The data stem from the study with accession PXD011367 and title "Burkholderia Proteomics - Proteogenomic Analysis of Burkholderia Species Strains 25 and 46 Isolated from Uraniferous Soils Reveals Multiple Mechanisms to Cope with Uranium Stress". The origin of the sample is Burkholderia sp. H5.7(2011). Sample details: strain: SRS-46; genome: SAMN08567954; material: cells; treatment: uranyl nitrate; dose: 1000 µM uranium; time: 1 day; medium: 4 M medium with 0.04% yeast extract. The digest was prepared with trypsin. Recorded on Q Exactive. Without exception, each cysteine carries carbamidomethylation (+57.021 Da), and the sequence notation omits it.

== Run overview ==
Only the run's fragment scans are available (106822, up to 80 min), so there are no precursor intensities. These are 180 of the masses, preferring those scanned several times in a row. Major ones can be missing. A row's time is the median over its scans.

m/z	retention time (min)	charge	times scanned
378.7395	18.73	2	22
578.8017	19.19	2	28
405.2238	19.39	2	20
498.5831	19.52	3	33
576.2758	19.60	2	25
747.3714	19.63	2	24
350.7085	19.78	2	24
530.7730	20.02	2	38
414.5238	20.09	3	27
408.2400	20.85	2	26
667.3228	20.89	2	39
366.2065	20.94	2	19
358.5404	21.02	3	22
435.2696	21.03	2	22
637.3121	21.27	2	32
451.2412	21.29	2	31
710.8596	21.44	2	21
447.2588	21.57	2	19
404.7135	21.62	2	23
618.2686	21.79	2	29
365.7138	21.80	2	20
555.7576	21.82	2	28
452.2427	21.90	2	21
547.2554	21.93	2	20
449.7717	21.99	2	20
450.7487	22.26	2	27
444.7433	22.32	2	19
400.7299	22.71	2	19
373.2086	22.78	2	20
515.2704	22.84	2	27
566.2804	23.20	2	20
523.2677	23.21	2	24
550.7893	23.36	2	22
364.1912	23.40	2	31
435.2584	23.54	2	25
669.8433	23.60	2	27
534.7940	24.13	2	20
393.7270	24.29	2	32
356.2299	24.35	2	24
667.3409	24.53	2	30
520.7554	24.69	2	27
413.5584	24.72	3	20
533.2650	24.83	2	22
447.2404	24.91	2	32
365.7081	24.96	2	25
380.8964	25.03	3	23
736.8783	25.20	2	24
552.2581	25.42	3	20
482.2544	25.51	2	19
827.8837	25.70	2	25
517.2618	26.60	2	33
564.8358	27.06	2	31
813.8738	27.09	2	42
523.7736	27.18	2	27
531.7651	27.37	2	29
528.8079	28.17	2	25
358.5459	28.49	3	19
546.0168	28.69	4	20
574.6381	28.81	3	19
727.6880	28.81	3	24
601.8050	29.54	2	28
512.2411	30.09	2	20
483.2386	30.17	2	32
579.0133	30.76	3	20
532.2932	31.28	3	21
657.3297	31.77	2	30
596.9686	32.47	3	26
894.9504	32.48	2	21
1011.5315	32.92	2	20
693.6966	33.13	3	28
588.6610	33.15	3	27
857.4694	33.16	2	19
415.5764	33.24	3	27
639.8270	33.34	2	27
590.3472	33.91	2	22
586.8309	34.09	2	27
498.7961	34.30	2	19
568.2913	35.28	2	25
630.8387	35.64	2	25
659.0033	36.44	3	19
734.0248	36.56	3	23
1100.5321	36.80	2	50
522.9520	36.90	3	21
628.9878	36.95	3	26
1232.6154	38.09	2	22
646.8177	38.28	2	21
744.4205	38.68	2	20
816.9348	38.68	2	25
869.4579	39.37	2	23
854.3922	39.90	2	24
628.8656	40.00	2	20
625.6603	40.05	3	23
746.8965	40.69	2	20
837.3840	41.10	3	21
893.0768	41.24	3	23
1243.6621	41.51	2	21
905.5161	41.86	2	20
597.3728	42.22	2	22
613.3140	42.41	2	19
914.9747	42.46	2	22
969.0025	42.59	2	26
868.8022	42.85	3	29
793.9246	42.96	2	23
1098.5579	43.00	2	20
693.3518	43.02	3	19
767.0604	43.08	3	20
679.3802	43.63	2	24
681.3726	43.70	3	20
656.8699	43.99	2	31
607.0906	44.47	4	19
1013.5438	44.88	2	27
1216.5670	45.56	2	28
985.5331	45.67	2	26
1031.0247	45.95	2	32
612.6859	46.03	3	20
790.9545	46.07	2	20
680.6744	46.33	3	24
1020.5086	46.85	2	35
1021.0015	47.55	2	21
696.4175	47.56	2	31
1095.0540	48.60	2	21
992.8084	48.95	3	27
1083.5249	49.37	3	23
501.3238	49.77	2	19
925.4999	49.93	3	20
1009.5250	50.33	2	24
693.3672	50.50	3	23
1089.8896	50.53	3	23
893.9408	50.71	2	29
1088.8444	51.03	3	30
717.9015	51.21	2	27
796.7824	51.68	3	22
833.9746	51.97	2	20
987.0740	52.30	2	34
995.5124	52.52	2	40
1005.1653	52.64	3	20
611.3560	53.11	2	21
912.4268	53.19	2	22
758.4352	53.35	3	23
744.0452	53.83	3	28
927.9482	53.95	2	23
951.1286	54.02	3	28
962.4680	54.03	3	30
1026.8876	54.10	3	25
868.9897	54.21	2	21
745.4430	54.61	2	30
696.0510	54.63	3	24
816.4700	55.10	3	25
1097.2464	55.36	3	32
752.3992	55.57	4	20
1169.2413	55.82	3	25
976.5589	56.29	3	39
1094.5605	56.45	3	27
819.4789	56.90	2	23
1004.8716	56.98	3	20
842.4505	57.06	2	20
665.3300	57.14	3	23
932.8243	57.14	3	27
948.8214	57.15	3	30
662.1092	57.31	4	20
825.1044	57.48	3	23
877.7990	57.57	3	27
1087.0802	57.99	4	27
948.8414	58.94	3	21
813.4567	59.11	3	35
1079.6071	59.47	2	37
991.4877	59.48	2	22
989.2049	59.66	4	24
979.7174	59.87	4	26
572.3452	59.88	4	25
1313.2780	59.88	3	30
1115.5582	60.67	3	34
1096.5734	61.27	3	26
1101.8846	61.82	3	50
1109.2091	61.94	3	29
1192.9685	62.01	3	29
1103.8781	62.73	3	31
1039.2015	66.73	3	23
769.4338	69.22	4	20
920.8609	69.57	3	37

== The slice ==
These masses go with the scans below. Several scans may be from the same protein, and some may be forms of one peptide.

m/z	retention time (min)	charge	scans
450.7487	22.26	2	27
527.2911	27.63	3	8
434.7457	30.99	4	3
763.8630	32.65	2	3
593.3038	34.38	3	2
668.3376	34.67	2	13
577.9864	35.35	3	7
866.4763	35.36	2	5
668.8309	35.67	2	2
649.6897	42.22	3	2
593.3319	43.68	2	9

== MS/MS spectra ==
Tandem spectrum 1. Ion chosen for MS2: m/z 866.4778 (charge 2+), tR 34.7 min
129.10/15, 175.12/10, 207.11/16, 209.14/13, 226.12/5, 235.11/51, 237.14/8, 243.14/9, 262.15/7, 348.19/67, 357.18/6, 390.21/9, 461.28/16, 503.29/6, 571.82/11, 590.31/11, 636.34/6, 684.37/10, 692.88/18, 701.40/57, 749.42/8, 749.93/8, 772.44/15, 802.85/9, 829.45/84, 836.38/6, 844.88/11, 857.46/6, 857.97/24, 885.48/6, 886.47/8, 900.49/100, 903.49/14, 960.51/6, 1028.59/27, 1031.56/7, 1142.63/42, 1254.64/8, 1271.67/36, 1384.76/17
Matched peaks: y1 +R 175.12; y2 +S 262.15; y3 +Q 390.21; y4 +L 503.29; y6 +PT 701.40; y7 +A 772.44; y8 +G 829.45; y9 +A 900.49; y10 +K 1028.59; y11 +N 1142.63; y11++ 571.82; y12 +E 1271.67; y12++ 636.34; y13 +L 1384.76; y13++ 692.88; y14++ +I 749.42; b2 +SF 235.11; b3 +I 348.19; b4 +L 461.28; b5 +E 590.31; b8 +NKA 903.49; b9 +G 960.51; b10 +A 1031.56; y6-NH3 684.37; y12-NH3 1254.64; b8-H2O 885.48; b8-NH3 886.47; a2 207.11; precursor-H2O++ 857.46; precursor-NH3++ 857.97; internal GAP 226.12; internal LEN 357.18
Proposed peptide: SFILENKAGAPTLQSR [0.99]

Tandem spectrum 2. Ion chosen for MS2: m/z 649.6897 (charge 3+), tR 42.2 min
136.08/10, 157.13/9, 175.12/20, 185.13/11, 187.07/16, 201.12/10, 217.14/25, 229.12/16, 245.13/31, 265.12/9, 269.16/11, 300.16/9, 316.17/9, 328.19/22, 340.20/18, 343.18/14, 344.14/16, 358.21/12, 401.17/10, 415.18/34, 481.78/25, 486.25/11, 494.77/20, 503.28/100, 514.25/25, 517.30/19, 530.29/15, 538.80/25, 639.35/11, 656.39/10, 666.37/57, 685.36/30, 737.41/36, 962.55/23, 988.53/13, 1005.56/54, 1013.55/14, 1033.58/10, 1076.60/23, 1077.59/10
Matched peaks: y1 +R 175.12; y6 666.37; y7 +A 737.41; y9 +PK[Carbamyl] 1005.56; y9++ 503.28; y10 +A 1076.60; y10++ 538.80; b2 +AD 187.07; b3 +L 300.16; b4 +D 415.18; b5 +V 514.25; y9-NH3 988.53; y9-NH3++ 494.77; y10-NH3++ 530.29; a5 486.25; internal IA-CO 157.13; internal IA 185.13; internal TV 201.12; internal IM-CO 217.14; internal DL 229.12; internal IM 245.13; internal PK[Carbamyl] 269.16; internal MIA 316.17; internal LDV 328.19; internal APK[Carbamyl] 340.20; internal DLD 344.14; internal IMI 358.21
Proposed peptide: ADLDVIMIAPK[Carbamyl]APGHTVR [0.85]

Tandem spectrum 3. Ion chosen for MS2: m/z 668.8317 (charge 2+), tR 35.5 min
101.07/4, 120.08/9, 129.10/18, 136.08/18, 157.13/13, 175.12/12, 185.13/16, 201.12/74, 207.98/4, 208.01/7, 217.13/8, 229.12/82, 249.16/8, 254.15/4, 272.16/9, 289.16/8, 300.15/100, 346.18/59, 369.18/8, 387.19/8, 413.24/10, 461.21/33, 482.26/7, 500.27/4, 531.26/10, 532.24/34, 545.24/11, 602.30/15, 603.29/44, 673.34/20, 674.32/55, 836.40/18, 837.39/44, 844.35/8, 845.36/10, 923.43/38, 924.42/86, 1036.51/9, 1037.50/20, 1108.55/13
Matched peaks: y1 +R 175.12; y3 +GG 289.16; y4 +G 346.18; y5 +N[Deamidated] 461.21; y6 +A 532.24; y7 +A 603.29; y8 +A 674.32; y9 +Y 837.39; y10 +S 924.42; y11 +L 1037.50; y12 +A 1108.55; b2 +DI 229.12; b3 +A 300.15; b4 +L 413.24; b5 +S 500.27; b5-H2O 482.26; a2 201.12; a3 272.16; internal IA-CO 157.13; internal IA 185.13; Imm-Y 136.08
Proposed peptide: DIALSYAAAN[Deamidated]GGGR [0.99]

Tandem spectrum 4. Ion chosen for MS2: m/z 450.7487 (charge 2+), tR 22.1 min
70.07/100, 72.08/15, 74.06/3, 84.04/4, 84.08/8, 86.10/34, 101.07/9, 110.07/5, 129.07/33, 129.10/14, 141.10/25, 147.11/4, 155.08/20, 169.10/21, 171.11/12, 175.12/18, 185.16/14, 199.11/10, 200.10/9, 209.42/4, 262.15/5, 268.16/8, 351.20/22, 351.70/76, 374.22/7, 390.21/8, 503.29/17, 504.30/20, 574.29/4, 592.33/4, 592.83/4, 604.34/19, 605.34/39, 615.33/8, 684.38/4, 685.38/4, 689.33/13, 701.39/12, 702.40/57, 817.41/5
Against scan 1, the neutral mass is about 831.46 Da lighter. The peaks in common include scan 1's y1, y2, y3, y4 and y6. Shifted by that mass: scan 1's b10 to 200.10 (b3 here).
Matched peaks: y1 +R 175.12; y2 +S 262.15; y3 +Q 390.21; y4 +L 503.29; y5 +T 604.34; y6 +P 701.39; y6++ 351.20; b2 +AG 129.07; b3 +A 200.10; a2 101.07; internal AP-CO 141.10; internal AP 169.10; internal PT-CO 171.11; internal PT 199.11; Imm-P 70.07; Imm-T 74.06; Imm-Q-NH3 84.04; Imm-L/I 86.10
Proposed peptide: AGAPTLQSR [0.99]

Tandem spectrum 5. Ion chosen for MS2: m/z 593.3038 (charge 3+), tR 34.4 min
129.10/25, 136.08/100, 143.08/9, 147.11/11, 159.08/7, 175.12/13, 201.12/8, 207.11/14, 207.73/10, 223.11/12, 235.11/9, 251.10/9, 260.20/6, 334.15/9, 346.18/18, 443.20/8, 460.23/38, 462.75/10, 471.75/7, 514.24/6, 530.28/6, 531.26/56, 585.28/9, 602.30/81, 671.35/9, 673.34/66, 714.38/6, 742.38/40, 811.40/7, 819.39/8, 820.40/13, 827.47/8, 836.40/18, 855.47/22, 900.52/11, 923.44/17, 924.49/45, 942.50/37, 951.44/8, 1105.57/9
Matched peaks: y1 +R 175.12; y4 +GGG 346.18; y5 +N 460.23; y6 +A 531.26; y7 +A 602.30; y8 +A 673.34; y9 +Y 836.40; y10 +S 923.44; b7 671.35; b8 +A 742.38; b9 +L 855.47; b10 +S 942.50; b10++ 471.75; b11 +Y 1105.57; y5-NH3 443.20; y6-NH3 514.24; y7-NH3 585.28; b10-H2O 924.49; b10-H2O++ 462.75; a9 827.47; internal AA 143.08; internal LS 201.12; internal YA-CO 207.11; internal SY-CO 223.11; internal YA 235.11; internal SY 251.10; Imm-Y 136.08
Proposed peptide: SGAARDIALSYAAANGGGR [0.99]

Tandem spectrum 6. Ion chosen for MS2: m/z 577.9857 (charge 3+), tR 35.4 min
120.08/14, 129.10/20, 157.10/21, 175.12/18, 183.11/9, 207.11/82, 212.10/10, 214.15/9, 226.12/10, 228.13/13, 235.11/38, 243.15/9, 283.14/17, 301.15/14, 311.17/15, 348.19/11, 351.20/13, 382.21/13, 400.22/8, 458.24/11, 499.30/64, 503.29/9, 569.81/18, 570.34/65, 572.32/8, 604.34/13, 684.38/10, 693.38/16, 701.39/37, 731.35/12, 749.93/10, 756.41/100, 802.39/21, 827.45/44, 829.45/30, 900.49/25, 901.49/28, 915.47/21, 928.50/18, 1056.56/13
The same neutral mass as scan 1, in a different charge state. Recurring here: that scan's b2, b3, y1, y4, y6, y8 and y9.
Matched peaks: y1 +R 175.12; y4 +LQS 503.29; y5 +T 604.34; y6 +P 701.39; y6++ 351.20; y8 +GA 829.45; y9 +A 900.49; b2 +SF 235.11; b3 +I 348.19; y4-H2O++ 243.15; a2 207.11; internal GAP 226.12; Imm-F 120.08; y9 13C 901.49
Proposed peptide: SFILENKAGAPTLQSR [0.99]
Probably co-isolated: QLIACLAPDR, 2+, precursor 578.81. Ions: y4 458.24; y6 731.35; y7 802.39; y8 915.47

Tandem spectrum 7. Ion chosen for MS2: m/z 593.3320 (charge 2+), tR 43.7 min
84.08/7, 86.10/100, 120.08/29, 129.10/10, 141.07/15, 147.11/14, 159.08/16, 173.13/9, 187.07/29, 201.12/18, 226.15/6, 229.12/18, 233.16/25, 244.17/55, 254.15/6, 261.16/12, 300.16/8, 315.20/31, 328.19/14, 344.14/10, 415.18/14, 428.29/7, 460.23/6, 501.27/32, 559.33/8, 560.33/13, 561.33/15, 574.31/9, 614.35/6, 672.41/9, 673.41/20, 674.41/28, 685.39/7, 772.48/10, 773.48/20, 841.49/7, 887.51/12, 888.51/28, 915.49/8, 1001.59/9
Against scan 2, the neutral mass is about 761.40 Da lighter. The peaks in common include scan 2's b2, b3 and b4. Moved by the same mass: scan 2's y9 to 244.17 (y2 here), y10 to 315.20 (y3 here).
Matched peaks: y1 +K 147.11; y2 +P 244.17; y3 +A 315.20; y4 +I 428.29; y5 +M 559.33; y6 +I 672.41; b2 +AD 187.07; b3 +L 300.16; b4 +D 415.18; y1-H2O 129.10; y2-H2O 226.15; a2 159.08; internal DL-CO 201.12; internal DL 229.12; internal LDV 328.19; internal DLD 344.14; Imm-K-NH3 84.08; Imm-L/I 86.10
Proposed peptide: ADLDVIMIAPK [0.99]

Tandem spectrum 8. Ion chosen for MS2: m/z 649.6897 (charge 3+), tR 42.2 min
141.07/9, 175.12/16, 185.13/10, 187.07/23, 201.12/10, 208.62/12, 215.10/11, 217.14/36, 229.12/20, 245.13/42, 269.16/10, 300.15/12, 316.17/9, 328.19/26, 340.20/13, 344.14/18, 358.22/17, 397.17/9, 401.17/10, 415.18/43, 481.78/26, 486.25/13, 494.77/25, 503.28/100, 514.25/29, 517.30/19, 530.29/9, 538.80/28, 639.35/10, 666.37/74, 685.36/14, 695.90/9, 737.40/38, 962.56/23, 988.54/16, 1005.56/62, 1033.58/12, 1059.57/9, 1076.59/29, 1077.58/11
The same precursor as scan 2 and at about the same time. Recurring here: that scan's b5, y1, y6, y7, y9, y9++, y10 and y10++.
Matched peaks: y1 +R 175.12; y6 666.37; y7 +A 737.40; y9 +PK[Carbamyl] 1005.56; y9++ 503.28; y10 +A 1076.59; y10++ 538.80; b2 +AD 187.07; b3 +L 300.15; b4 +D 415.18; b5 +V 514.25; y9-NH3 988.54; y9-NH3++ 494.77; y10-NH3 1059.57; y10-NH3++ 530.29; b4-H2O 397.17; a5 486.25; internal IA 185.13; internal TV 201.12; internal DV 215.10; internal IM-CO 217.14; internal DL 229.12; internal IM 245.13; internal PK[Carbamyl] 269.16; internal MIA 316.17; internal LDV 328.19; internal APK[Carbamyl] 340.20; internal DLD 344.14; internal IMI 358.22
Proposed peptide: ADLDVIMIAPK[Carbamyl]APGHTVR [0.90]

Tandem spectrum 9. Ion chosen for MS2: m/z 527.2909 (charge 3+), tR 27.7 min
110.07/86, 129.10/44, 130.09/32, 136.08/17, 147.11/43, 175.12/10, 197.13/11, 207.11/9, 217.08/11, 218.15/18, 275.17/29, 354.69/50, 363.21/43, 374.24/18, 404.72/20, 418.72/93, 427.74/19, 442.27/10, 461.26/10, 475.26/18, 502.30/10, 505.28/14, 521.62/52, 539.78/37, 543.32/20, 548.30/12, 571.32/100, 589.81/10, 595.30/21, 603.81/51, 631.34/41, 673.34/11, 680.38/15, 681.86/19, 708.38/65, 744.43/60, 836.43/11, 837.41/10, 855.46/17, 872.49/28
Matched peaks: y1 +K 147.11; y2 +A 218.15; y3 +G 275.17; y4 +V 374.24; y5 +Q 502.30; y6 +E 631.34; y7 +I 744.43; y8 +Q 872.49; y9++ +H 505.28; b4 442.27; b5 +E 571.32; b6 +H 708.38; b6++ 354.69; b7 +Q 836.43; b7++ 418.72; b8++ +I 475.26; b9++ +E 539.78; b10++ +Q 603.81; b12++ +VG 681.86; y1-H2O 129.10; y1-NH3 130.09; y8-NH3 855.46; y8-H2O++ 427.74; b10-NH3++ 595.30; b12-NH3++ 673.34; a5 543.32; a6 680.38; precursor-NH3+++ 521.62; Imm-H 110.07
Proposed peptide: RLTAEHQIEQVGAK [0.99]

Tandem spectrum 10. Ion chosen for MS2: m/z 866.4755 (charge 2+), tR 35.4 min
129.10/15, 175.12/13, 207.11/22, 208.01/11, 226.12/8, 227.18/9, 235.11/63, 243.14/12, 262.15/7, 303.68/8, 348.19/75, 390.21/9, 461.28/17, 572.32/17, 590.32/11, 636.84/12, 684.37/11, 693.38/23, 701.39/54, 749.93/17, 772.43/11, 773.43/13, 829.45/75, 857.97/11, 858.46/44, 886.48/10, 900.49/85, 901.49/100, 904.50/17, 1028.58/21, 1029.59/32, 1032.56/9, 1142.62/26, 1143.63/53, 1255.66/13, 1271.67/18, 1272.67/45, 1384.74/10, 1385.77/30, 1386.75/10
The same neutral mass as scan 6, at another charge and at about the same time. The peaks in common include scan 6's b2, b3, y1, y6, y8 and y9.
Matched peaks: y1 +R 175.12; y2 +S 262.15; y3 +Q 390.21; y6 +PTL 701.39; y7 +A 772.43; y8 +G 829.45; y9 +A 900.49; y10 +K 1028.58; y11 +N 1142.62; y12 +E 1271.67; y13 +L 1384.74; b2 +SF 235.11; b3 +I 348.19; b4 +L 461.28; b5 +E 590.32; y6-NH3 684.37; a2 207.11; precursor-NH3++ 857.97; internal GAP 226.12; internal IL 227.18; internal NK 243.14
Proposed peptide: SFILENKAGAPTLQSR [0.99]

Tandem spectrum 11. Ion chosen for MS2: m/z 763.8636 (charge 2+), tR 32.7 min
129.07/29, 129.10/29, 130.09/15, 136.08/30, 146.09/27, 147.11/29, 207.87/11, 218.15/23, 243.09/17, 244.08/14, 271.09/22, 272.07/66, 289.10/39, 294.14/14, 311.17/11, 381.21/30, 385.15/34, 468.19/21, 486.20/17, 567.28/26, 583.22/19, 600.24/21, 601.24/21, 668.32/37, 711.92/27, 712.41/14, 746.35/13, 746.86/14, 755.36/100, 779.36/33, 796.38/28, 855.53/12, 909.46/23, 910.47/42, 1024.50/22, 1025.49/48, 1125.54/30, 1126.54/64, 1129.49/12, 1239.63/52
Matched peaks: y1 +K 147.11; y2 +A 218.15; y3 +Y 381.21; y5 +GE 567.28; y6 +T 668.32; y7 +Q 796.38; y8 +I 909.46; y9 +D 1024.50; y10 +T 1125.54; b2 +QC 289.10; y1-H2O 129.10; y1-NH3 130.09; y7-NH3 779.36; b2-H2O 271.09; b2-NH3 272.07; b3-NH3 385.15; b4-NH3 486.20; b5-H2O 600.24; b5-NH3 601.24; b10-NH3 1129.49; precursor-NH3++ 755.36; Imm-Y 136.08
Proposed peptide: QCLTDIQTGEYAK [0.99]

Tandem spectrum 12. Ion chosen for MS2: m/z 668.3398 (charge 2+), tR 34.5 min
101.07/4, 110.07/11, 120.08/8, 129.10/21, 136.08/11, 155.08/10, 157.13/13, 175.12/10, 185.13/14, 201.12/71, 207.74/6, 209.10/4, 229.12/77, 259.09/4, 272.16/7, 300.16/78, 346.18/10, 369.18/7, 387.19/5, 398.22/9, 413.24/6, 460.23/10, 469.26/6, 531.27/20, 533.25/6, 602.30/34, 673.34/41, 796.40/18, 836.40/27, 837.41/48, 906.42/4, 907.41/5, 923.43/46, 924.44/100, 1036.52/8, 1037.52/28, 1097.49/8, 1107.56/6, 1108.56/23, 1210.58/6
Against scan 3, this peptide measures about 0.98 Da lighter. Shared peaks include that scan's b2, b3, b4, y1 and y4. Shifted by that mass: scan 3's y5 to 460.23, y6 to 531.27, y7 to 602.30, y8 to 673.34, y9 to 836.40.
Matched peaks: y1 +R 175.12; y4 +GGG 346.18; y5 +N 460.23; y6 +A 531.27; y7 +A 602.30; y8 +A 673.34; y9 +Y 836.40; y10 +S 923.43; y11 +L 1036.52; y12 +A 1107.56; b2 +DI 229.12; b3 +A 300.16; b4 +L 413.24; a2 201.12; a3 272.16; internal IA-CO 157.13; internal IA 185.13; Imm-Y 136.08
Proposed peptide: DIALSYAAANGGGR [0.99]

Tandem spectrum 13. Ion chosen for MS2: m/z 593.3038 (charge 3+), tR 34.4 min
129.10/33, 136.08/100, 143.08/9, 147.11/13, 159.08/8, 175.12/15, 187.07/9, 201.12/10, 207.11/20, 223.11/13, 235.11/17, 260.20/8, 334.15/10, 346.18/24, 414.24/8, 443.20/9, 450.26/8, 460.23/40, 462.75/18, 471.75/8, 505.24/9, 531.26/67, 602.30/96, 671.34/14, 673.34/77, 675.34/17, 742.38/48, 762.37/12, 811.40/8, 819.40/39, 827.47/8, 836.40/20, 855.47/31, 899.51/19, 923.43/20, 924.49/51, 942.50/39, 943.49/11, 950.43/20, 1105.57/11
The same precursor as scan 5 and at about the same time. Shared peaks include that scan's y1, y4, y5, y6, y7, y8, y9 and y10.
Matched peaks: y1 +R 175.12; y4 +GGG 346.18; y5 +N 460.23; y6 +A 531.26; y7 +A 602.30; y8 +A 673.34; y9 +Y 836.40; y10 +S 923.43; b7 671.34; b8 +A 742.38; b9 +L 855.47; b10 +S 942.50; b10++ 471.75; b11 +Y 1105.57; y5-NH3 443.20; b10-H2O 924.49; b10-H2O++ 462.75; a9 827.47; internal AA 143.08; internal LS 201.12; internal YA-CO 207.11; internal YA 235.11; Imm-Y 136.08
Proposed peptide: SGAARDIALSYAAANGGGR [0.99]

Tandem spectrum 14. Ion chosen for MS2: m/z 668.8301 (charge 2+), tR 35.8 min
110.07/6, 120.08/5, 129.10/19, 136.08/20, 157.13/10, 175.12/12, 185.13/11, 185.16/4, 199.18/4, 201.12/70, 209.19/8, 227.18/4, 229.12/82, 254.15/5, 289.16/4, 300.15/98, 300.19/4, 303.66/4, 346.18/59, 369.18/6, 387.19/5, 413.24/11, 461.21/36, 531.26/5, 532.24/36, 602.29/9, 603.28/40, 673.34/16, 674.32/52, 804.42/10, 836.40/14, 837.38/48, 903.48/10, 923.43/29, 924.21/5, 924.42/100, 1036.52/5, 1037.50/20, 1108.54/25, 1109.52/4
The same precursor as scan 3 and at about the same time. Shared peaks include scan 3's y5, y6, y7, y8, y9, y10, y11 and y12.
Matched peaks: y1 +R 175.12; y3 +GG 289.16; y4 +G 346.18; y5 +N[Deamidated] 461.21; y6 +A 532.24; y7 +A 603.28; y8 +A 674.32; y9 +Y 837.38; y10 +S 924.42; y11 +L 1037.50; y12 +A 1108.54; b2 +DI 229.12; b3 +A 300.15; b4 +L 413.24; a2 201.12; internal IA-CO 157.13; internal IA 185.13; Imm-Y 136.08
Proposed peptide: DIALSYAAAN[Deamidated]GGGR [0.99]

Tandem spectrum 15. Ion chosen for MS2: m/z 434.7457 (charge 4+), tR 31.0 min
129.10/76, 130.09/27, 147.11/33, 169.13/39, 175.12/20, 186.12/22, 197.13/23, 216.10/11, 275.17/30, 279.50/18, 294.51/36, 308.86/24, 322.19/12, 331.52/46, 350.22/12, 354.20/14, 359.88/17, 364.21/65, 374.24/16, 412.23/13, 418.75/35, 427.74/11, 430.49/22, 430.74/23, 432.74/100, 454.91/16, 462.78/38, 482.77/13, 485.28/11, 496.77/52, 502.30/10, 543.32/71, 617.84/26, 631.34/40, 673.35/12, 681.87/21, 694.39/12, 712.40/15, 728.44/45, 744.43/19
Against scan 9, the neutral mass is about 156.10 Da heavier. Recurring here: scan 9's y1, y3, y4, y5, y6 and y7. Moved by the same mass, divided by the ion's charge: that scan's b6++ to 432.74 (b7++ here), b7++ to 496.77 (b8++ here), b9++ to 617.84 (b10++ here), b10++ to 681.87 (b11++ here).
Matched peaks: y1 +K 147.11; y3 +GA 275.17; y4 +V 374.24; y5 +Q 502.30; y6 +E 631.34; y7 +I 744.43; b6++ 364.21; b7++ +H 432.74; b8++ +Q 496.77; b8+++ 331.52; b10++ +IE 617.84; b10+++ 412.23; b11++ +Q 681.87; b11+++ 454.91; y1-H2O 129.10; y1-NH3 130.09; y8-H2O++ 427.74; b11-NH3++ 673.35; precursor-NH3++++ 430.49; precursor-NH3++++ 13C 430.74
Proposed peptide: RRLTAEHQIEQVGAK [0.99]

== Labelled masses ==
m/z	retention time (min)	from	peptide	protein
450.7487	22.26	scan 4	AGAPTLQSR	ilvC
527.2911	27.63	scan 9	RLTAEHQIEQVGAK	ilvC
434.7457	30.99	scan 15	RRLTAEHQIEQVGAK	ilvC
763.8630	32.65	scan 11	QCLTDIQTGEYAK	ilvC
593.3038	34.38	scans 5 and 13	SGAARDIALSYAAANGGGR	ilvC
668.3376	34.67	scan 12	DIALSYAAANGGGR	ilvC
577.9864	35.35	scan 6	SFILENKAGAPTLQSR	ilvC
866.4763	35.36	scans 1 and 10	SFILENKAGAPTLQSR	ilvC
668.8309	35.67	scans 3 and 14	DIALSYAAAN[Deamidated]GGGR	ilvC
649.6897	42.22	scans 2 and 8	ADLDVIMIAPK[Carbamyl]APGHTVR	ilvC
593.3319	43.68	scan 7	ADLDVIMIAPK	ilvC

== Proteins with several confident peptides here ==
- Scans 1, 2, 3, 4, 5, 6, 7, 8, 9, 10, 11, 12, 13, 14 and 15: 9 peptides of Ketol-acid reductoisomerase (NADP(+)) (ilvC, A0A102RJE1, Burkholderia cepacia). These scans cover residues 120-137, 157-175 and 276-319 of its 338 residues.